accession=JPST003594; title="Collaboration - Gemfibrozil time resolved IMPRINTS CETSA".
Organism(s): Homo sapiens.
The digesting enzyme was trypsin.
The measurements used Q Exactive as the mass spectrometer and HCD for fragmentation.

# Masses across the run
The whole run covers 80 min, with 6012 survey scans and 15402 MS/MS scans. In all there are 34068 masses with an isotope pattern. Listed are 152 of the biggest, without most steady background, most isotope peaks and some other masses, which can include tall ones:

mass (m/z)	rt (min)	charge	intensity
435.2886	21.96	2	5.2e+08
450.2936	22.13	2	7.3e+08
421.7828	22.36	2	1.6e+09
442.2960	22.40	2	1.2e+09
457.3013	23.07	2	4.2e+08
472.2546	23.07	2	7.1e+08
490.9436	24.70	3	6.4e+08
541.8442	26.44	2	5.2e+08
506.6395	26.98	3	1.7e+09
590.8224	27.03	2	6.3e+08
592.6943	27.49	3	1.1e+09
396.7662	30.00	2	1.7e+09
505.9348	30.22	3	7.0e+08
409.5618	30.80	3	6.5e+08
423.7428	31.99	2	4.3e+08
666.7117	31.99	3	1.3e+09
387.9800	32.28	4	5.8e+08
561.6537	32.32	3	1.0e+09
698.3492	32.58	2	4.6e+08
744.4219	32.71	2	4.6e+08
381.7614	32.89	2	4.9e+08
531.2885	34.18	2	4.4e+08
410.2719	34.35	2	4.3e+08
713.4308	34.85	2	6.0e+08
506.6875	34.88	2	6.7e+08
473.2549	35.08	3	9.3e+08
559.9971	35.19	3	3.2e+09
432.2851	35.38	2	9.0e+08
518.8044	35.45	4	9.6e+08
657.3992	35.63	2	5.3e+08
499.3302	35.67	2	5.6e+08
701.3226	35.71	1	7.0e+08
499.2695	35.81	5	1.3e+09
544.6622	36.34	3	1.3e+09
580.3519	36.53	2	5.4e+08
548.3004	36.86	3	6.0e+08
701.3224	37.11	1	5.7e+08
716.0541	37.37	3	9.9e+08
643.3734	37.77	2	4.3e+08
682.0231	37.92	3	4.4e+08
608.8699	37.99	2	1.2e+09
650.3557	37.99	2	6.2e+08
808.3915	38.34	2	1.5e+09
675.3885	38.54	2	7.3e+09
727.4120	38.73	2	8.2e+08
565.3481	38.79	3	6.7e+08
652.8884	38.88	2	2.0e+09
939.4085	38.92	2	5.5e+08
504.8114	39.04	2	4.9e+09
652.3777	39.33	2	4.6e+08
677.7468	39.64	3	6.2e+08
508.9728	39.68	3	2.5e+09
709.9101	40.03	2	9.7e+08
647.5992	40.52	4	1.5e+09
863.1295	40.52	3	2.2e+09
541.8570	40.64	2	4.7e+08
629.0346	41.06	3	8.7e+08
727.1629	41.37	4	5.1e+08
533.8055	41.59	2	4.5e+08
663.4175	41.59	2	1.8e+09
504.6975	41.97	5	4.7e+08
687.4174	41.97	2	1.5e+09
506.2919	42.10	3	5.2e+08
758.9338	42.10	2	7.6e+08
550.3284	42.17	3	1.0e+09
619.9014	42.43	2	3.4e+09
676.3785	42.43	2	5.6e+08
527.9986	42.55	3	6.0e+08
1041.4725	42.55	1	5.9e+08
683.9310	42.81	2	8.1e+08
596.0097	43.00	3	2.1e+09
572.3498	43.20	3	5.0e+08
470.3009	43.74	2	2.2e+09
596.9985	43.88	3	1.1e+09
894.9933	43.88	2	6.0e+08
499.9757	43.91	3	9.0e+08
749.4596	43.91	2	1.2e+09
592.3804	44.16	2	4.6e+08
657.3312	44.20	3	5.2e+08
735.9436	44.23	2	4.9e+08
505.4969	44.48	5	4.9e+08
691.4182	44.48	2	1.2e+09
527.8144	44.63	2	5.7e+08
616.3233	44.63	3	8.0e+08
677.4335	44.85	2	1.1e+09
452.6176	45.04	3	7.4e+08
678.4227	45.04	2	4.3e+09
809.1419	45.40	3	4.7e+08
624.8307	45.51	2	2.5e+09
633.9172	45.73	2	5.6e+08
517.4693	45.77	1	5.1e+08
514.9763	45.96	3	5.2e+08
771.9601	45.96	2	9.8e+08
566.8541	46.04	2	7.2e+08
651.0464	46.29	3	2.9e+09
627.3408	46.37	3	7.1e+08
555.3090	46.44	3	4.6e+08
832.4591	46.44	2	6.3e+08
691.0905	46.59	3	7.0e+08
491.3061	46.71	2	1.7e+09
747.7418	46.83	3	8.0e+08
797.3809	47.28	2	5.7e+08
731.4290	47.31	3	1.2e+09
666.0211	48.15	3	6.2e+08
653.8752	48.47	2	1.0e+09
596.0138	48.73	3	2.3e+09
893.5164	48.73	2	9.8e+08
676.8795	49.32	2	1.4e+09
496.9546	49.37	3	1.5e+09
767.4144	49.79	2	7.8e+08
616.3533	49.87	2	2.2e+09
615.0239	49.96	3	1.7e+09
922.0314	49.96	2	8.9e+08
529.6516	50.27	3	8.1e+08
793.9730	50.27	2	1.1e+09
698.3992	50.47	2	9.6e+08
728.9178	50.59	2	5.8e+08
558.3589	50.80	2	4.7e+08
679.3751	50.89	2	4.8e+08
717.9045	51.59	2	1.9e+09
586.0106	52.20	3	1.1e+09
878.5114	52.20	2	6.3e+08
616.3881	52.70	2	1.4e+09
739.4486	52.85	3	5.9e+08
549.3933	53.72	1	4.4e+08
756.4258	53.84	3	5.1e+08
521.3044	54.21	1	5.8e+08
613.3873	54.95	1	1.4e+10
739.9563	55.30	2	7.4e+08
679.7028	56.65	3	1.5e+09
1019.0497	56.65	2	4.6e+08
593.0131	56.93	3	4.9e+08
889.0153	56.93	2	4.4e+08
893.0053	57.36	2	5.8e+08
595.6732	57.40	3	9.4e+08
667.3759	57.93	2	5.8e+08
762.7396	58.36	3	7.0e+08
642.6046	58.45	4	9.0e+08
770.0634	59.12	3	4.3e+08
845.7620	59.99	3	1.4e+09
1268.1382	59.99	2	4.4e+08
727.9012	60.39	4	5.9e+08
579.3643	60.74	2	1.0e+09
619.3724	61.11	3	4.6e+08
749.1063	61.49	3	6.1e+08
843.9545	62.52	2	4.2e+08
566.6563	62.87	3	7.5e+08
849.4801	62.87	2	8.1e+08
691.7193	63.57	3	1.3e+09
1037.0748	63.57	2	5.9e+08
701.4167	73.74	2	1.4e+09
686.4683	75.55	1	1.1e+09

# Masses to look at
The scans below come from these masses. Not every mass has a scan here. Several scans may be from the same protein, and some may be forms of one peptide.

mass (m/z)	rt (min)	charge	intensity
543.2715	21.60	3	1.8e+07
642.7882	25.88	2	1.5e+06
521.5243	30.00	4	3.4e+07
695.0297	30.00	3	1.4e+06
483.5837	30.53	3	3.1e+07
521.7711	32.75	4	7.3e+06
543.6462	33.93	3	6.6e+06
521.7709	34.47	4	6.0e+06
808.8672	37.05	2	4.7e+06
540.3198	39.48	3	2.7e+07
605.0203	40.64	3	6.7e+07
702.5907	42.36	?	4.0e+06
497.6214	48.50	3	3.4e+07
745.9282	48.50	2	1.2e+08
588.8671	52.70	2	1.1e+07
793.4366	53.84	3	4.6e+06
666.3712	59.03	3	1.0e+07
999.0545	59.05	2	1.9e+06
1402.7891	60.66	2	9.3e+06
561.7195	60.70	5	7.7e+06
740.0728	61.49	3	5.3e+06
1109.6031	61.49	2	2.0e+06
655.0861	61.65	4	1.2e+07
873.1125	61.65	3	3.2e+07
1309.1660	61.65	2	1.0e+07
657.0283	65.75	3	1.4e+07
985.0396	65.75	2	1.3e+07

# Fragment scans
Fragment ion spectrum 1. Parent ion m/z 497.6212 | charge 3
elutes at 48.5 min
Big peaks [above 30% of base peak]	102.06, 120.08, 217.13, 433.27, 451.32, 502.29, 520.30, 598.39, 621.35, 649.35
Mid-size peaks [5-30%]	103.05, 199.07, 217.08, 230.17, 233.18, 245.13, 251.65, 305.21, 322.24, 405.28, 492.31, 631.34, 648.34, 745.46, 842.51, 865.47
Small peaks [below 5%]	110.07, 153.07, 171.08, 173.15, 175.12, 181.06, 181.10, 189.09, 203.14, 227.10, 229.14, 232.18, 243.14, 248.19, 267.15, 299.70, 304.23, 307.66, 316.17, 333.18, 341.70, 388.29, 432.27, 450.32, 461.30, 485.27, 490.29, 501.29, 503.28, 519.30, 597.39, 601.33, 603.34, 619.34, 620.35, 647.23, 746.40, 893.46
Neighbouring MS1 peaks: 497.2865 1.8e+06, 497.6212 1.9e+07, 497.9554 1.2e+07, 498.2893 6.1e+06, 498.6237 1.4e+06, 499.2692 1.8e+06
Rank 1: [+304.2071]-QSEPFFK[+304.2071]
Assignment confidence: 99%
Source protein: Glucose-6-phosphate 1-dehydrogenase (G6PD, P11413)
Peak identities: 102.06: E immonium | 120.08: F immonium | 189.09: int SE-28 | 199.07: int SE-18 | 217.08: int SE | 217.13: int PF-28 | 227.10: int EP | 245.13: int PF | 299.70: y2^2 | 305.21: cleaved tag | 405.28: a1 | 433.27: b1 | 451.32: y1 | 492.31: a2 | 502.29: b2-18 | 503.28: b2-17 | 520.30: b2 | 598.39: y2 | 621.35: a3 | 631.34: b3-18 | 649.35: b3 | 745.46: y3 | 746.40: b4 | 842.51: y4 | 865.47: a5 | 893.46: b5

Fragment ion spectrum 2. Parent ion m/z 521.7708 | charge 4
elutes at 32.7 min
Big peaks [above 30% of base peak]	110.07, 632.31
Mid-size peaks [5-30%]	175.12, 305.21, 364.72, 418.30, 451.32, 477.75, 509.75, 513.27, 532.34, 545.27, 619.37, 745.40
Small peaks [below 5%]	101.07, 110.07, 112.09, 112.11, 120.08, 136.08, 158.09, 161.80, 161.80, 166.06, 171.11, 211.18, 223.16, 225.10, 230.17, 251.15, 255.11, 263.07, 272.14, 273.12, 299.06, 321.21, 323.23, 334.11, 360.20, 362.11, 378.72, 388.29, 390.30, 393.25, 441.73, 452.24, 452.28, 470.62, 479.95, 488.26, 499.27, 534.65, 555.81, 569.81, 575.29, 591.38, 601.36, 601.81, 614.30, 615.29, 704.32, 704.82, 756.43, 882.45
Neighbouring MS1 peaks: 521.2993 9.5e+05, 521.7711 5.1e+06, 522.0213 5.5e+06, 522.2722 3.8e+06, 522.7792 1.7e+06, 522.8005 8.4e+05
Rank 1: [+304.2071]-LNSHM[+15.9949]N[+0.9840]ALHLGSQANR
Assignment confidence: 99%
Source protein: Glucose-6-phosphate 1-dehydrogenase (G6PD, P11413)
Peak identities: 101.07: Q immonium | 110.07: H immonium | 112.09: R-17 immonium | 158.09: y1-17 | 171.11: int LG | 175.12: y1 | 223.16: int LH-28 | 225.10: int SH | 251.15: int LH | 255.11: int GSQ-18 | 263.07: int M[+15.9949]N[+0.9840] | 272.14: y2-17 | 273.12: int GSQ | 305.21: cleaved tag | 334.11: int M[+15.9949]N[+0.9840]A | 360.20: y3 | 378.72: b4^2 | 390.30: a1 | 418.30: b1 | 441.73: y8^2 | 452.24: b5^2 | 488.26: y4 | 509.75: b6^2 | 532.34: b2 | 545.27: b7^2 | 575.29: y5 | 591.38: a3 | 601.36: b3-18 | 601.81: b8^2 | 614.30: y6-18 | 615.29: y6-17 | 619.37: b3 | 632.31: y6 | 745.40: y7 | 756.43: b4 | 882.45: y8

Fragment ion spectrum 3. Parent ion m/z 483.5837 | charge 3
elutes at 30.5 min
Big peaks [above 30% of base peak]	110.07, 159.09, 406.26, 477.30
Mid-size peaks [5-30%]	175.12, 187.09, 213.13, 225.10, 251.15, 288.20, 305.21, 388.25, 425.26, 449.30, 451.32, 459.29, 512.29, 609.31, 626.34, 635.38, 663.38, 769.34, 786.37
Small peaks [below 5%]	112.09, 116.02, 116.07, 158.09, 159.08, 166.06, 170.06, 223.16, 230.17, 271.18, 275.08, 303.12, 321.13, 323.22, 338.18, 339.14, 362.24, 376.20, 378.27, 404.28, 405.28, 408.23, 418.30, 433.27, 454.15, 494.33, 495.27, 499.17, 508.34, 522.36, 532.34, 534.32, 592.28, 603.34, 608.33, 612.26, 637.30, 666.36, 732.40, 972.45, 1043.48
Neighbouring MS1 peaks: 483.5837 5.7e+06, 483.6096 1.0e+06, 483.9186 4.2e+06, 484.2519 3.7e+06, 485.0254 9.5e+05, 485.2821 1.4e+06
Rank 1: [+304.2071]-TAWC[+57.0215]NSHLR
Assignment confidence: 99%
Source protein: Alpha-actinin-1 (ACTN1, P12814) (or a close relative)
Peak identities: 110.07: H immonium | 112.09: R-17 immonium | 158.09: y1-17 | 159.09: W immonium | 175.12: y1 | 213.13: y3^2 | 223.16: int HL-28 | 225.10: int SH | 251.15: int HL | 271.18: y2-17 | 275.08: int C[+57.0215]N | 288.20: y2 | 305.21: cleaved tag | 321.13: int NSH-18 | 338.18: int SHL | 339.14: int NSH | 378.27: a1 | 406.26: b1 | 408.23: y3-17 | 425.26: y3 | 449.30: a2 | 459.29: b2-18 | 477.30: b2 | 495.27: y4-17 | 499.17: int C[+57.0215]NSH | 512.29: y4 | 608.33: y5-18 | 609.31: y5-17 | 626.34: y5 | 635.38: a3 | 663.38: b3 | 769.34: y6-17 | 786.37: y6 | 972.45: y7 | 1043.48: y8

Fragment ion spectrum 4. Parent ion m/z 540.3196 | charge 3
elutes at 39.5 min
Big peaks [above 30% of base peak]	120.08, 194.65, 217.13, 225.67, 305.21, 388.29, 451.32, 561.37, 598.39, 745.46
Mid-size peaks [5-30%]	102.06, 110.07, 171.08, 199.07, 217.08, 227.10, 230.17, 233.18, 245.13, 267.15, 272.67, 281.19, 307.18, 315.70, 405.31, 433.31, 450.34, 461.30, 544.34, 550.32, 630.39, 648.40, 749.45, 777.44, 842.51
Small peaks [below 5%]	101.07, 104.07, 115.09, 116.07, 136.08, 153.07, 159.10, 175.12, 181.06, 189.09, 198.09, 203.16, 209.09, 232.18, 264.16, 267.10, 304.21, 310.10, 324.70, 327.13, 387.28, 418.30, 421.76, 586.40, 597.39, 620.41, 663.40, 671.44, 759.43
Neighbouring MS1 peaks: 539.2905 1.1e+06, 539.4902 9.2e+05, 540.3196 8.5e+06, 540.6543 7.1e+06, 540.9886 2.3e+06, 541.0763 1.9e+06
Against scan 1, the neutral mass is about 128.10 Da heavier. The peaks in common include that scan's y1, y2, y3 and y4. Shifted by that mass: that scan's b1 to 561.37 (b2 here), b2 to 648.40 (b3 here), b3 to 777.44 (b4 here).
Rank 1: K[+304.2071]QSEPFFK[+304.2071]
Assignment confidence: 80%
Also possible: [+304.2071]-KQSEPFFK[+304.2071] (10%)
Same sequence; the site is what is uncertain.
Source protein: Glucose-6-phosphate 1-dehydrogenase (G6PD, P11413)
Peak identities for the leading candidate: 101.07: Q immonium | 102.06: E immonium | 120.08: F immonium | 189.09: int SE-28 | 199.07: int SE-18 | 209.09: int EP-18 | 217.08: int SE | 217.13: int PF-28 | 227.10: int EP | 245.13: int PF | 272.67: b2-17^2 | 281.19: b2^2 | 305.21: cleaved tag | 315.70: b3-18^2 | 324.70: b3^2 | 405.31: a1 | 421.76: y4^2 | 433.31: y1-18 | 451.32: y1 | 544.34: b2-17 | 561.37: b2 | 598.39: y2 | 620.41: a3 | 630.39: b3-18 | 648.40: b3 | 745.46: y3 | 749.45: a4 | 759.43: b4-18 | 777.44: b4 | 842.51: y4

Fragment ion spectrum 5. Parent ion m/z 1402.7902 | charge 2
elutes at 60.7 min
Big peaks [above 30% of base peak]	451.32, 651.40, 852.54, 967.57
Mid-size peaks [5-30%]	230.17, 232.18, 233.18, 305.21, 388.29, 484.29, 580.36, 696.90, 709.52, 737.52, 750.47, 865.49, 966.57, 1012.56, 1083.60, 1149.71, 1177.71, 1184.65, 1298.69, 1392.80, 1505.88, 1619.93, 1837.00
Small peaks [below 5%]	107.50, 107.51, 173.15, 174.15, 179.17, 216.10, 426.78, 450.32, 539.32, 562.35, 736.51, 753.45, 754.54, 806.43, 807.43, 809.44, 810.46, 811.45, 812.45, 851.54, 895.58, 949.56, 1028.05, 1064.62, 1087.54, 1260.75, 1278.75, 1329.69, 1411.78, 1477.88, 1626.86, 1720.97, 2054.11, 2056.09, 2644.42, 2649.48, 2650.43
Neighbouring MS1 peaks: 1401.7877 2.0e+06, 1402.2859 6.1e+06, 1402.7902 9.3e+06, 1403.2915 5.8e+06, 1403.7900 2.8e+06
Rank 1: [+304.2071]-K[+304.2071]DDPLTNLNTAFDVAEK[+304.2071] at M+1
Assignment confidence: 99%
Source protein: Alpha-actinin-1 (ACTN1, P12814)
Peak identities: 216.10: int TN | 305.21: cleaved tag | 451.32: y1 | 539.32: int PLTNL | 562.35: y2-18 | 580.36: y2 | 651.40: y3 | 709.52: a1 | 737.52: b1 | 750.47: y4 | 753.45: b8^2 | 810.46: b9^2 | 852.54: b2 | 865.49: y5 | 949.56: b3-18 | 967.57: b3 | 1012.56: y6 | 1064.62: b4 | 1083.60: y7 | 1149.71: a5 | 1177.71: b5 | 1184.65: y8 | 1260.75: b6-18 | 1278.75: b6 | 1298.69: y9 | 1392.80: b7 | 1411.78: y10 | 1477.88: a8 | 1505.88: b8 | 1619.93: b9 | 1626.86: y12 | 1720.97: b10 | 1837.00: y14 | 2054.11: b13

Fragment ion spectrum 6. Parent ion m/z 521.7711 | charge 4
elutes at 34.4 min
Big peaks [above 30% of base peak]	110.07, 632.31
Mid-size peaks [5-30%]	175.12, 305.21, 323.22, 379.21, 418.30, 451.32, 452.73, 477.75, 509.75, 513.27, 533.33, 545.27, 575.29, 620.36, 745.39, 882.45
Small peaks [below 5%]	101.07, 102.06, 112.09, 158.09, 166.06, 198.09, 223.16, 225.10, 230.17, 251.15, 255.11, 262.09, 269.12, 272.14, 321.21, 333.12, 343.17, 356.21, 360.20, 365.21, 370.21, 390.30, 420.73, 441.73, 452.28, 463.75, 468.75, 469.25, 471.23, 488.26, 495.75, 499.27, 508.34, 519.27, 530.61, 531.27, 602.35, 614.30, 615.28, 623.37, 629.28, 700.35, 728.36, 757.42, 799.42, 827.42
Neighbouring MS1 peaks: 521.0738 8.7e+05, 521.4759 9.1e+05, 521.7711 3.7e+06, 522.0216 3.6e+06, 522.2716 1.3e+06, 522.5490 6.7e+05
The same precursor as scan 2, but 2 min later. A modification may sit on another residue here, which would move the fragments between the two sites. The peaks in common include that scan's y1, y3, y4, y5, y6, y7, y8 and y8^2.
Rank 1: [+304.2071]-LN[+0.9840]SHM[+15.9949]NALHLGSQANR
Assignment confidence: 99%
Source protein: Glucose-6-phosphate 1-dehydrogenase (G6PD, P11413)
Peak identities: 101.07: Q immonium | 110.07: H immonium | 112.09: R-17 immonium | 158.09: y1-17 | 175.12: y1 | 223.16: int LH-28 | 225.10: int SH | 251.15: int LH | 262.09: int M[+15.9949]N | 272.14: y2-17 | 305.21: cleaved tag | 333.12: int M[+15.9949]NA | 343.17: y3-17 | 360.20: y3 | 370.21: b4-18^2 | 379.21: b4^2 | 390.30: a1 | 418.30: b1 | 441.73: y8^2 | 452.73: b5^2 | 471.23: y4-17 | 488.26: y4 | 509.75: b6^2 | 533.33: b2 | 545.27: b7^2 | 575.29: y5 | 602.35: b3-18 | 614.30: y6-18 | 615.28: y6-17 | 620.36: b3 | 632.31: y6 | 745.39: y7 | 757.42: b4 | 882.45: y8

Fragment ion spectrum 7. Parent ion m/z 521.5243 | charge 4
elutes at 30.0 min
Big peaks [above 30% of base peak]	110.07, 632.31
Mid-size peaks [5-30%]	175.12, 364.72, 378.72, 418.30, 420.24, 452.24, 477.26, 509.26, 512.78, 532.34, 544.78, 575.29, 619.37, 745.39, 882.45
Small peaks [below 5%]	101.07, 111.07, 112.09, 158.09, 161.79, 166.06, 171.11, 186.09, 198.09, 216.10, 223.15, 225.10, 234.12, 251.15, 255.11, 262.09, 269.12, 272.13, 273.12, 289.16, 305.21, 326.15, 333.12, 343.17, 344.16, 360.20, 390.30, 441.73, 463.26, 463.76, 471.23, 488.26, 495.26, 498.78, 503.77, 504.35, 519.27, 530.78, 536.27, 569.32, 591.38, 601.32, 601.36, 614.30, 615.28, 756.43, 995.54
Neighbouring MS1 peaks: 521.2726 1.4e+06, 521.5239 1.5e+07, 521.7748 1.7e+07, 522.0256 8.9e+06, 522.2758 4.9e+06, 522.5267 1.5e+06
Against scan 2, the neutral mass is about 0.99 Da lighter. Shared peaks include scan 2's y1, y3, y4, y5, y6, y7, y8 and y8^2. Moved by the same mass, divided by the ion's charge: scan 2's b6^2 to 509.26, b7^2 to 544.78, b8^2 to 601.32.
Rank 1: [+304.2071]-LNSHM[+15.9949]NALHLGSQANR
Assignment confidence: 99%
Source protein: Glucose-6-phosphate 1-dehydrogenase (G6PD, P11413)
Peak identities: 101.07: Q immonium | 110.07: H immonium | 112.09: R-17 immonium | 158.09: y1-17 | 171.11: int LG | 175.12: y1 | 186.09: int NA | 198.09: int SQ-18 | 216.10: int SQ | 223.15: int LH-28 | 225.10: int SH | 251.15: int LH | 255.11: int GSQ-18 | 262.09: int M[+15.9949]N | 272.13: y2-17 | 273.12: int GSQ | 289.16: y2 | 305.21: cleaved tag | 333.12: int M[+15.9949]NA | 343.17: y3-17 | 344.16: int GSQA | 360.20: y3 | 378.72: b4^2 | 390.30: a1 | 418.30: b1 | 441.73: y8^2 | 452.24: b5^2 | 471.23: y4-17 | 488.26: y4 | 504.35: a2 | 509.26: b6^2 | 532.34: b2 | 536.27: b7-17^2 | 544.78: b7^2 | 575.29: y5 | 591.38: a3 | 601.32: b8^2 | 601.36: b3-18 | 614.30: y6-18 | 615.28: y6-17 | 619.37: b3 | 632.31: y6 | 745.39: y7 | 756.43: b4 | 882.45: y8 | 995.54: y9

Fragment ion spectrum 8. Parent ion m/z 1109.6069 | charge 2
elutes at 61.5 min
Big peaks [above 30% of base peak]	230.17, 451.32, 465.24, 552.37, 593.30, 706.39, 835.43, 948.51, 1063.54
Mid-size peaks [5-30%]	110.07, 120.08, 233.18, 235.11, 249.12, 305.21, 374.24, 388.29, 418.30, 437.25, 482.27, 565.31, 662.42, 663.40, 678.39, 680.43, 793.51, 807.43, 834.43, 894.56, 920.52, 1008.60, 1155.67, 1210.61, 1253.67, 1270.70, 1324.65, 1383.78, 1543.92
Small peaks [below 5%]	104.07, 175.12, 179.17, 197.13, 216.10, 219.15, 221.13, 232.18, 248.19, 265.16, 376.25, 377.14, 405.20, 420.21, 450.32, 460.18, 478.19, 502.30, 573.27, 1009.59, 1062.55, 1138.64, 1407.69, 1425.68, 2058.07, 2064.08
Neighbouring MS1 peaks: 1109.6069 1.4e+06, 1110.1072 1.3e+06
Rank 1: [+304.2071]-C[+57.0215]QLEIN[+0.9840]FNTLQTK[+304.2071]
Assignment confidence: 99%
Source protein: Alpha-actinin-1 (ACTN1, P12814) (or a close relative)
Peak identities: 120.08: F immonium | 216.10: int NT | 305.21: cleaved tag | 377.14: int N[+0.9840]FN | 437.25: a1 | 451.32: y1 | 465.24: b1 | 478.19: int N[+0.9840]FNT | 552.37: y2 | 565.31: a2 | 593.30: b2 | 662.42: y3-18 | 663.40: y3-17 | 678.39: a3 | 680.43: y3 | 706.39: b3 | 793.51: y4 | 807.43: a4 | 835.43: b4 | 894.56: y5 | 920.52: a5 | 948.51: b5 | 1008.60: y6 | 1063.54: b6 | 1138.64: y7-17 | 1155.67: y7 | 1210.61: b7 | 1253.67: y8-17 | 1270.70: y8 | 1324.65: b8 | 1383.78: y9 | 1407.69: b9-18

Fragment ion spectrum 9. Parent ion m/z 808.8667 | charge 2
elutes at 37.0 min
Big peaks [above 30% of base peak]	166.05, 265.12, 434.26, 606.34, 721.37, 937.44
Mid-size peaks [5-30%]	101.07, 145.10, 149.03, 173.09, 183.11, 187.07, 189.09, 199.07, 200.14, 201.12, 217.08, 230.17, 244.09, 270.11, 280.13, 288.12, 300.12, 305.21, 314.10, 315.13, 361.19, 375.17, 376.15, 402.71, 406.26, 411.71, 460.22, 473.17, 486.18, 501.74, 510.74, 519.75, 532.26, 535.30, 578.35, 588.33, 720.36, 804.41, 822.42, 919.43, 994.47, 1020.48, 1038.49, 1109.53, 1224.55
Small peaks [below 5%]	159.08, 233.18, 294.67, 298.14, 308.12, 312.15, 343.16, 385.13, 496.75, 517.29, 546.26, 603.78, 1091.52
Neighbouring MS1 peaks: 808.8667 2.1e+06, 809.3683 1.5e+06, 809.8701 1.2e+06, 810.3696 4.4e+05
Rank 1: [+304.2071]-ETADTDTADQVM[+15.9949]
Assignment confidence: 99%
Source protein: Alpha-actinin-1 (ACTN1, P12814)
Peak identities: 101.07: Q immonium | 145.10: int TA-28 | 159.08: int AD-28 | 166.05: y1 | 173.09: int TA | 187.07: int AD | 189.09: int DT-28 | 199.07: int DT-18 | 201.12: y2-64 | 217.08: int DT | 244.09: int DQ | 265.12: y2 | 270.11: int TAD-18 | 288.12: int TAD | 305.21: cleaved tag | 315.13: int ADQ | 343.16: int DQV | 375.17: y3-18 | 376.15: y3-17 | 406.26: a1 | 434.26: b1 | 517.29: b2-18 | 535.30: b2 | 578.35: a3 | 588.33: b3-18 | 606.34: b3 | 721.37: b4 | 804.41: b5-18 | 822.42: b5 | 919.43: b6-18 | 937.44: b6 | 1020.48: b7-18 | 1038.49: b7 | 1091.52: b8-18 | 1109.53: b8 | 1224.55: b9

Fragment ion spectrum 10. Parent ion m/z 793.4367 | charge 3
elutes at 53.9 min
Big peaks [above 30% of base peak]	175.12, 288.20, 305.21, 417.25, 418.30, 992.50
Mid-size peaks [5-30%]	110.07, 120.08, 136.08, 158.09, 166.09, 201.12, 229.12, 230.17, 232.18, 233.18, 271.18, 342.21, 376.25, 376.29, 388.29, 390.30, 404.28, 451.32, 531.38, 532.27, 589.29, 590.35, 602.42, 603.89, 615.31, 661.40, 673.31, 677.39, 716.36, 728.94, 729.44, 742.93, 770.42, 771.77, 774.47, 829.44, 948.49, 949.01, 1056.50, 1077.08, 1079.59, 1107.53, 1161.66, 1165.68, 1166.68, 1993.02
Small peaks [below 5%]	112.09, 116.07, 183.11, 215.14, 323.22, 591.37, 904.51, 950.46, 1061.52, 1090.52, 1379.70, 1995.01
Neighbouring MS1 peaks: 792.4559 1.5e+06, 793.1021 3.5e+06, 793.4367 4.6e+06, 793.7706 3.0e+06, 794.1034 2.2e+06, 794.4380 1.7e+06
Rank 1: [+304.2071]-ILAGDK[+304.2071]N[+0.9840]YITM[+15.9949]DELR at M+1
Assignment confidence: 90%
Source protein: Alpha-actinin-1 (ACTN1, P12814)
Peak identities: 112.09: R-17 immonium | 136.08: Y immonium | 158.09: y1-17 | 175.12: y1 | 271.18: y2-17 | 288.20: y2 | 305.21: cleaved tag | 390.30: a1 | 417.25: y3 | 418.30: b1 | 531.38: b2 | 532.27: y4 | 602.42: b3 | 603.89: b6^2 | 615.31: y5-64 | 661.40: b7^2 | 716.36: y6-64 | 742.93: b8^2 | 771.77: precursor-64^3 | 774.47: b5 | 829.44: y7-64 | 992.50: y8-64 | 1056.50: y8 | 1107.53: y9-64

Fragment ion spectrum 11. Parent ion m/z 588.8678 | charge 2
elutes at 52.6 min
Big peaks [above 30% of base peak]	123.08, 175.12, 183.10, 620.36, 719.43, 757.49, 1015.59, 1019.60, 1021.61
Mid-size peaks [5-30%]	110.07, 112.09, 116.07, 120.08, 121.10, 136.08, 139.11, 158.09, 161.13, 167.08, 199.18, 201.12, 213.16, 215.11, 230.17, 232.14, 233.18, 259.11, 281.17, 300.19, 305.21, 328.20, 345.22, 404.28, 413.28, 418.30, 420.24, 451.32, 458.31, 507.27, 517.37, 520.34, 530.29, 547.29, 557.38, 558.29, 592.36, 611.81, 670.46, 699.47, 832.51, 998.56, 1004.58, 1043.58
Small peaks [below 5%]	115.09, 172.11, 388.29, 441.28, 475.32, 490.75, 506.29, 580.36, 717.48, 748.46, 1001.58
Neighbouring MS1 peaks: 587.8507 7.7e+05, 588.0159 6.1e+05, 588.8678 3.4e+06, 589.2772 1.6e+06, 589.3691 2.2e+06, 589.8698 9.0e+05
Rank 1: [+304.2071]-DSLVLLGR
Assignment confidence: 99%
Source protein: Probable cytosolic iron-sulfur protein assembly protein CIAO1 (CIAO1, O76071)
Peak identities: 112.09: R-17 immonium | 158.09: y1-17 | 175.12: y1 | 215.11: y2-17 | 232.14: y2 | 300.19: int SLV | 305.21: cleaved tag | 328.20: y3-17 | 345.22: y3 | 413.28: int SLVL | 420.24: b1 | 441.28: y4-17 | 458.31: y4 | 507.27: b2 | 557.38: y5 | 592.36: a3 | 620.36: b3 | 670.46: y6 | 719.43: b4 | 757.49: y7 | 832.51: b5

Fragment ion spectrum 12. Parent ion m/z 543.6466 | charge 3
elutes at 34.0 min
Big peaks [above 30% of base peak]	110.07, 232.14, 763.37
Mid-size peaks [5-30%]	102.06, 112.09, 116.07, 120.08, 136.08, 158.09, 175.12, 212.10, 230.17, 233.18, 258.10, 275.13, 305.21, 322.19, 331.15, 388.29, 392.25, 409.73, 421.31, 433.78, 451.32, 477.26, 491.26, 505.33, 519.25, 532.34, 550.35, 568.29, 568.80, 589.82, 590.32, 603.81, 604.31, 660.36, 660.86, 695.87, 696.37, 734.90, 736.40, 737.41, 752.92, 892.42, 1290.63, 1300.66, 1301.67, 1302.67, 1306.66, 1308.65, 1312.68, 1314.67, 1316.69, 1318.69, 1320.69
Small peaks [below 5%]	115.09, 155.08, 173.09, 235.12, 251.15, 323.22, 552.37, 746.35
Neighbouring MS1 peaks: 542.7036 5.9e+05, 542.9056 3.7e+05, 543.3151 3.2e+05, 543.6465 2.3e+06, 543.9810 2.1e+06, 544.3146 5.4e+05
Rank 1: [+304.2071]-K[+304.2071]EPFGTEGR
Assignment confidence: 99%
Source protein: Glucose-6-phosphate 1-dehydrogenase (G6PD, P11413)
Peak identities: 102.06: E immonium | 112.09: R-17 immonium | 120.08: F immonium | 158.09: y1-17 | 175.12: y1 | 232.14: y2 | 305.21: cleaved tag | 433.78: b2^2 | 519.25: y5 | 746.35: y7-17 | 763.37: y7 | 892.42: y8

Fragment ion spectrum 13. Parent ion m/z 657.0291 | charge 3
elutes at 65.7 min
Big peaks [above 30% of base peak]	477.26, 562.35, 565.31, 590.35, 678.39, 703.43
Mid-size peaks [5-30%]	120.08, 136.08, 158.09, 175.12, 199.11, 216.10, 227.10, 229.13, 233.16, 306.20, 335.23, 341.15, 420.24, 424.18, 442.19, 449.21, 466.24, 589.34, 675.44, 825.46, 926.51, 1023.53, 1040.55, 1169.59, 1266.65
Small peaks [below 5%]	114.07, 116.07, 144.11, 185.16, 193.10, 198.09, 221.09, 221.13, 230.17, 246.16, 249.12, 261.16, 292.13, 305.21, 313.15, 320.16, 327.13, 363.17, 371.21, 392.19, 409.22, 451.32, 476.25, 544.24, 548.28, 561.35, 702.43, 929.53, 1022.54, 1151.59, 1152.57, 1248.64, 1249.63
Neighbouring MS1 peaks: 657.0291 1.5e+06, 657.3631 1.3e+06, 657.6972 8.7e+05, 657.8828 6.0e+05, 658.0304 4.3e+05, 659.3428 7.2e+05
Rank 1: [+304.2071]-DGLLPENTFIVGYAR
Assignment confidence: 99%
Source protein: Glucose-6-phosphate 1-dehydrogenase (G6PD, P11413)
Peak identities: 120.08: F immonium | 136.08: Y immonium | 158.09: y1-17 | 175.12: y1 | 193.10: int GY-28 | 198.09: int NT-18 | 199.11: int PE-28 | 216.10: int NT | 221.09: int GY | 221.13: int TF-28 | 227.10: int PE | 229.13: y2-17 | 233.16: int FI-28 | 246.16: y2 | 249.12: int TF | 261.16: int FI | 292.13: int GYA | 305.21: cleaved tag | 320.16: int VGY | 341.15: int PEN | 363.17: int NTF | 392.19: y3-17 | 409.22: y3 | 420.24: b1 | 442.19: int PENT | 449.21: y4-17 | 466.24: y4 | 477.26: b2 | 548.28: y5-17 | 562.35: a3 | 565.31: y5 | 590.35: b3 | 675.44: a4 | 678.39: y6 | 703.43: b4 | 825.46: y7 | 926.51: y8 | 929.53: b6 | 1022.54: y9-18 | 1023.53: y9-17 | 1040.55: y9 | 1151.59: y10-18 | 1152.57: y10-17 | 1169.59: y10 | 1248.64: y11-18 | 1249.63: y11-17 | 1266.65: y11

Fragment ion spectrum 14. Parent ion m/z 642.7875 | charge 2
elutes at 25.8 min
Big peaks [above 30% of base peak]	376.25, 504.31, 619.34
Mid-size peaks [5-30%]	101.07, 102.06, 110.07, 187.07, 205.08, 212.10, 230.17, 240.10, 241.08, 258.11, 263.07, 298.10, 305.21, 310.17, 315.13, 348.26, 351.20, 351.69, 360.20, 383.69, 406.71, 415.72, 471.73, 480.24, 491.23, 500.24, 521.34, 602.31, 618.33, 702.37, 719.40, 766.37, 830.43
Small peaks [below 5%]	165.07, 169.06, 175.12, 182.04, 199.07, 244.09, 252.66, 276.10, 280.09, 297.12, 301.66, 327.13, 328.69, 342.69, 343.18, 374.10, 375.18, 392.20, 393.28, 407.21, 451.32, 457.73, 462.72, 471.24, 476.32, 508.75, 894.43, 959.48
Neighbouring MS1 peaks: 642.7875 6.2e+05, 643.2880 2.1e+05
Rank 1: [+304.2071]-AQDM[+15.9949]QEGAD
Assignment confidence: 98%
Source protein: 6-phosphofructo-2-kinase/fructose-2,6-bisphosphatase 2 (PFKFB2, O60825)
Peak identities: 101.07: Q immonium | 102.06: E immonium | 187.07: y2-18 | 205.08: y2 | 240.10: int EGA-18 | 244.09: y3-18 | 258.11: int EGA | 297.12: int QEG-18 | 305.21: cleaved tag | 315.13: int QEG | 348.26: a1 | 376.25: b1 | 476.32: a2 | 504.31: b2 | 602.31: b3-17 | 619.34: b3 | 702.37: b4-64 | 766.37: b4 | 830.43: b5-64 | 894.43: b5 | 959.48: b6-64

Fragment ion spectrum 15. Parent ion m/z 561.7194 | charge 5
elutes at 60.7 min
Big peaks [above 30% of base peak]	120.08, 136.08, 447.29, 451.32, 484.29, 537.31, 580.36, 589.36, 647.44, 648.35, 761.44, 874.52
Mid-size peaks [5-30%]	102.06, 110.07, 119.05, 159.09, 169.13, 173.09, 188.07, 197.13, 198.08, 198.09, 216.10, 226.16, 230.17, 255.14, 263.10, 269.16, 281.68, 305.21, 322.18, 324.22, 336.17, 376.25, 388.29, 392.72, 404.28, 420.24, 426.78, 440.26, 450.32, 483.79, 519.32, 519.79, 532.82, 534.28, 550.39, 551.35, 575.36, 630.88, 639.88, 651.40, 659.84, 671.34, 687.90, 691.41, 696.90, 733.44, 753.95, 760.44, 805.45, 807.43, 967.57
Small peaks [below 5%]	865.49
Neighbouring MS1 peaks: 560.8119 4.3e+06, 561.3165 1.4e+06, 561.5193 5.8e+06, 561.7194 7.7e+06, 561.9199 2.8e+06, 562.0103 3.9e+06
Rank 1: [+304.2071]-K[+304.2071]DDPLTNLNTAFDVAEK[+304.2071] at M+1
Assignment confidence: 98%
Source protein: Alpha-actinin-1 (ACTN1, P12814)
Peak identities: 102.06: E immonium | 120.08: F immonium | 226.16: y1^2 | 281.68: y2-18^2 | 305.21: cleaved tag | 426.78: b2^2 | 451.32: y1 | 484.29: b3^2 | 532.82: b4^2 | 580.36: y2 | 589.36: b5^2 | 630.88: b6-18^2 | 639.88: b6^2 | 651.40: y3 | 687.90: b7-18^2 | 696.90: b7^2 | 733.44: y4-17 | 865.49: y5 | 967.57: b3

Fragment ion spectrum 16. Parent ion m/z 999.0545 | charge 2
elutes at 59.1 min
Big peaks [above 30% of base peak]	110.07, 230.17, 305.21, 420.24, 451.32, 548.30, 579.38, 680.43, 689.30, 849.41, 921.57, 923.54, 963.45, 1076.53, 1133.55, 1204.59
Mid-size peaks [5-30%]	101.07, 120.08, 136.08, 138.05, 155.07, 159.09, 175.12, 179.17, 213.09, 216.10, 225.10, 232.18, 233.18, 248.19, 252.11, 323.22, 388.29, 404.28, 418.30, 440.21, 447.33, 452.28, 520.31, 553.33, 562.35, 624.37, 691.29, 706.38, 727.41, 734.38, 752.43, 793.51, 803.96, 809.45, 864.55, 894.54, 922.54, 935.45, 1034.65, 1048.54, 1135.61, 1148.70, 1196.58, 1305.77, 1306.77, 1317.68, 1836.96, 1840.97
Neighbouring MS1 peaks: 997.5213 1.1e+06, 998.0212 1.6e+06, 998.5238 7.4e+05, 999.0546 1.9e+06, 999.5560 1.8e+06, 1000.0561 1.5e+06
Rank 1: [+304.2071]-DQWDNLGALTQK[+304.2071]
Assignment confidence: 99%
Source protein: Alpha-actinin-1 (ACTN1, P12814)
Peak identities: 101.07: Q immonium | 159.09: W immonium | 305.21: cleaved tag | 420.24: b1 | 451.32: y1 | 452.28: y6-18^2 | 520.31: a2 | 548.30: b2 | 562.35: y2-17 | 579.38: y2 | 680.43: y3 | 706.38: a3 | 734.38: b3 | 793.51: y4 | 849.41: b4 | 864.55: y5 | 921.57: y6 | 935.45: a5 | 963.45: b5 | 1034.65: y7 | 1048.54: a6 | 1076.53: b6 | 1133.55: b7 | 1148.70: y8 | 1204.59: b8 | 1317.68: b9

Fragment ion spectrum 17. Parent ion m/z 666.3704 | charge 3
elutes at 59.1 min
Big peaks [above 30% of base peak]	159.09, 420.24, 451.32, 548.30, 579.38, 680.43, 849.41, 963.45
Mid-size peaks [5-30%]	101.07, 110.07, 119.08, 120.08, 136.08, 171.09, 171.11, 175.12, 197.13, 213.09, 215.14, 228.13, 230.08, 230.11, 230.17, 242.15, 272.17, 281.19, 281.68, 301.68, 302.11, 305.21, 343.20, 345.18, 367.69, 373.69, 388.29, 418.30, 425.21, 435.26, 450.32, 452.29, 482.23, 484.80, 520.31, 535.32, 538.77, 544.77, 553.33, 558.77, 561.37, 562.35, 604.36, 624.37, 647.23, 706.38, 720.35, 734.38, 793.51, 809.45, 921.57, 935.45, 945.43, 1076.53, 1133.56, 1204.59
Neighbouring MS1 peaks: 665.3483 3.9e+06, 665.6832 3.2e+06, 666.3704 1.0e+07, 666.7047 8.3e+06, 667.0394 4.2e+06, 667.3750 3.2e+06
Same neutral mass as scan 16, in a different charge state and at about the same time. Shared peaks include that scan's b6, b7, b8, y1, y2, y3, y4 and y6.
Rank 1: [+304.2071]-DQWDNLGALTQK[+304.2071]
Assignment confidence: 99%
Source protein: Alpha-actinin-1 (ACTN1, P12814)
Peak identities: 101.07: Q immonium | 159.09: W immonium | 171.11: int LG | 197.13: int LT-18 | 215.14: int LT | 228.13: int NL | 230.08: int DN | 230.11: int TQ | 242.15: int LGA | 281.68: y2-17^2 | 302.11: int WD | 305.21: cleaved tag | 343.20: int LTQ | 420.24: b1 | 451.32: y1 | 452.29: y6-18^2 | 520.31: a2 | 548.30: b2 | 561.37: y2-18 | 562.35: y2-17 | 579.38: y2 | 680.43: y3 | 706.38: a3 | 734.38: b3 | 793.51: y4 | 849.41: b4 | 921.57: y6 | 935.45: a5 | 945.43: b5-18 | 963.45: b5 | 1076.53: b6 | 1133.56: b7 | 1204.59: b8

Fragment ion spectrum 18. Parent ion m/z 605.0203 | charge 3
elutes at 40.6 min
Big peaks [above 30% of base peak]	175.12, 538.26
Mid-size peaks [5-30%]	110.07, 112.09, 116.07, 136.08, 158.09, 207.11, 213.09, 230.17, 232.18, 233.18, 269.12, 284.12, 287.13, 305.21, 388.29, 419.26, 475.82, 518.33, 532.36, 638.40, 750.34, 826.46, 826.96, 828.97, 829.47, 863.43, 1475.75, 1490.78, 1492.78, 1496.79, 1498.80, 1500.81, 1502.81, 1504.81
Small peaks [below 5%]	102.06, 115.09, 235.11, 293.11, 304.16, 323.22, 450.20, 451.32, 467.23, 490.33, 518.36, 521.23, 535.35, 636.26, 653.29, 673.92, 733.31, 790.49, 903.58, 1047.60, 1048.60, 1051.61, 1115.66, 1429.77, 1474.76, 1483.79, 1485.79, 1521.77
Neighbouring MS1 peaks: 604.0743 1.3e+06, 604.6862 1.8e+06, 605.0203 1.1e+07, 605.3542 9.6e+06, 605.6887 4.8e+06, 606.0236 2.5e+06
Rank 1: [+304.2071]-NVK[+304.2071]LPDAYER
Assignment confidence: 99%
Source protein: Glucose-6-phosphate 1-dehydrogenase (G6PD, P11413)
Peak identities: 102.06: E immonium | 112.09: R-17 immonium | 136.08: Y immonium | 158.09: y1-17 | 175.12: y1 | 207.11: int AY-28 | 213.09: int PD | 235.11: int AY | 284.12: int PDA | 287.13: y2-17 | 293.11: int YE | 304.16: y2 | 305.21: cleaved tag | 419.26: b1 | 450.20: y3-17 | 467.23: y3 | 475.82: b3^2 | 490.33: a2 | 518.33: b2 | 521.23: y4-17 | 532.36: b4^2 | 538.26: y4 | 636.26: y5-17 | 638.40: b6^2 | 653.29: y5 | 673.92: b7^2 | 733.31: y6-17 | 750.34: y6 | 863.43: y7

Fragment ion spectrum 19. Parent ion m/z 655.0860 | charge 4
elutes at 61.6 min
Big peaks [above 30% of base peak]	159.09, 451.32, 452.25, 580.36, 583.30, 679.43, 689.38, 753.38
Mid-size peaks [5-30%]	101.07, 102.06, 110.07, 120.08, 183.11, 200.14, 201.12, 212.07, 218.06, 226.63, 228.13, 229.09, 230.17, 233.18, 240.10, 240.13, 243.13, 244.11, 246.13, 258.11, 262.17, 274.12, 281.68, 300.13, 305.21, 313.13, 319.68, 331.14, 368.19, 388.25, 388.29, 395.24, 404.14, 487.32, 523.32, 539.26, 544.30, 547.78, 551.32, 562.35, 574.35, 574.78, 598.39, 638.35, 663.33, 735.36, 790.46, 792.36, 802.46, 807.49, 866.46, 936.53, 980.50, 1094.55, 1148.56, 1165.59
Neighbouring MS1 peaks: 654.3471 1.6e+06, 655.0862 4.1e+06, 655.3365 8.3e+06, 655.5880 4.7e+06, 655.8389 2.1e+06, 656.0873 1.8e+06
Rank 1: [+304.2071]-M[+15.9949]VSDINNAWGC[+57.0215]LEQVEK[+304.2071]
Assignment confidence: 99%
Source protein: Alpha-actinin-1 (ACTN1, P12814)
Peak identities: 101.07: Q immonium | 102.06: E immonium | 159.09: W immonium | 200.14: int IN-28 | 218.06: int GC[+57.0215] | 228.13: int IN | 229.09: int NN | 240.10: int EQ-18 | 243.13: int LE | 244.11: int WG | 246.13: int C[+57.0215]L-28 | 258.11: int EQ | 274.12: int C[+57.0215]L | 281.68: y2-18^2 | 300.13: int NNA | 305.21: cleaved tag | 331.14: int GC[+57.0215]L | 395.24: y4-18^2 | 404.14: int WGC[+57.0215] | 451.32: y1 | 452.25: b1 | 487.32: b2-64 | 523.32: a2 | 551.32: b2 | 562.35: y2-18 | 574.35: b3-64 | 580.36: y2 | 638.35: b3 | 679.43: y3 | 689.38: b4-64 | 735.36: b4-18 | 753.38: b4 | 790.46: y4-17 | 802.46: b5-64 | 807.49: y4 | 866.46: b5 | 936.53: y5 | 980.50: b6 | 1094.55: b7 | 1148.56: b8-17 | 1165.59: b8

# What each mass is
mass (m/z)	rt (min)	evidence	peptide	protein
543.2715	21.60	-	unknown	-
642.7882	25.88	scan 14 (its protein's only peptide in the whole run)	[+304.2071]-AQDM[+15.9949]QEGAD	PFKFB2 (rests on one peptide)
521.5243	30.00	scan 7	[+304.2071]-LNSHM[+15.9949]NALHLGSQANR	G6PD
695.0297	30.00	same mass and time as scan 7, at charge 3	[+304.2071]-LNSHM[+15.9949]NALHLGSQANR	G6PD
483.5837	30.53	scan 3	[+304.2071]-TAWC[+57.0215]NSHLR	ACTN1 (or a close relative)
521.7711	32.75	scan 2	[+304.2071]-LNSHM[+15.9949]N[+0.9840]ALHLGSQANR	G6PD
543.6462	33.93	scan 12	[+304.2071]-K[+304.2071]EPFGTEGR	G6PD
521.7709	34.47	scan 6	[+304.2071]-LN[+0.9840]SHM[+15.9949]NALHLGSQANR	G6PD
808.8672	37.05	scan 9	[+304.2071]-ETADTDTADQVM[+15.9949]	ACTN1
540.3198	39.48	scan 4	K[+304.2071]QSEPFFK[+304.2071] (site uncertain)	G6PD
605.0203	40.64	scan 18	[+304.2071]-NVK[+304.2071]LPDAYER	G6PD
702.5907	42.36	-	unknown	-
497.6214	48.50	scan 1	[+304.2071]-QSEPFFK[+304.2071]	G6PD
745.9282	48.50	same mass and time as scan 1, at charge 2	[+304.2071]-QSEPFFK[+304.2071]	G6PD
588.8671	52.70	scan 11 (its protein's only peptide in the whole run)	[+304.2071]-DSLVLLGR	CIAO1 (rests on one peptide)
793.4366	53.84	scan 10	[+304.2071]-ILAGDK[+304.2071]N[+0.9840]YITM[+15.9949]DELR at M+1	ACTN1
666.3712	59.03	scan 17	[+304.2071]-DQWDNLGALTQK[+304.2071]	ACTN1
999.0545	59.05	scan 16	[+304.2071]-DQWDNLGALTQK[+304.2071]	ACTN1
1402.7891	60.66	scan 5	[+304.2071]-K[+304.2071]DDPLTNLNTAFDVAEK[+304.2071] at M+1	ACTN1
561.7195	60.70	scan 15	[+304.2071]-K[+304.2071]DDPLTNLNTAFDVAEK[+304.2071] at M+1	ACTN1
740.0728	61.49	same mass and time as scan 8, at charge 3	[+304.2071]-C[+57.0215]QLEIN[+0.9840]FNTLQTK[+304.2071]	ACTN1 (or a close relative)
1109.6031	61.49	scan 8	[+304.2071]-C[+57.0215]QLEIN[+0.9840]FNTLQTK[+304.2071]	ACTN1 (or a close relative)
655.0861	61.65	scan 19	[+304.2071]-M[+15.9949]VSDINNAWGC[+57.0215]LEQVEK[+304.2071]	ACTN1
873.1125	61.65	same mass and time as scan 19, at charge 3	[+304.2071]-M[+15.9949]VSDINNAWGC[+57.0215]LEQVEK[+304.2071]	ACTN1
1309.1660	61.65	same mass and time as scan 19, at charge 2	[+304.2071]-M[+15.9949]VSDINNAWGC[+57.0215]LEQVEK[+304.2071]	ACTN1
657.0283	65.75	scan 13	[+304.2071]-DGLLPENTFIVGYAR	G6PD
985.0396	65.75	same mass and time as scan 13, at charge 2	[+304.2071]-DGLLPENTFIVGYAR	G6PD

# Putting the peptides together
- Scans 1, 2, 4, 6, 7, 12, 13 and 18: 6 peptides of Glucose-6-phosphate 1-dehydrogenase (G6PD, P11413). These scans cover residues 58-72, 82-89, 121-136, 238-246 and 430-439 of its 515 residues.
- Scans 3, 5, 8, 9, 10, 15, 16, 17 and 19: 7 peptides of Alpha-actinin-1 (ACTN1, P12814). These scans cover residues 38-46, 198-214, 332-344, 360-376, 481-492, 819-830 and 835-849 of its 892 residues. 2 of the peptides could also come from a close relative.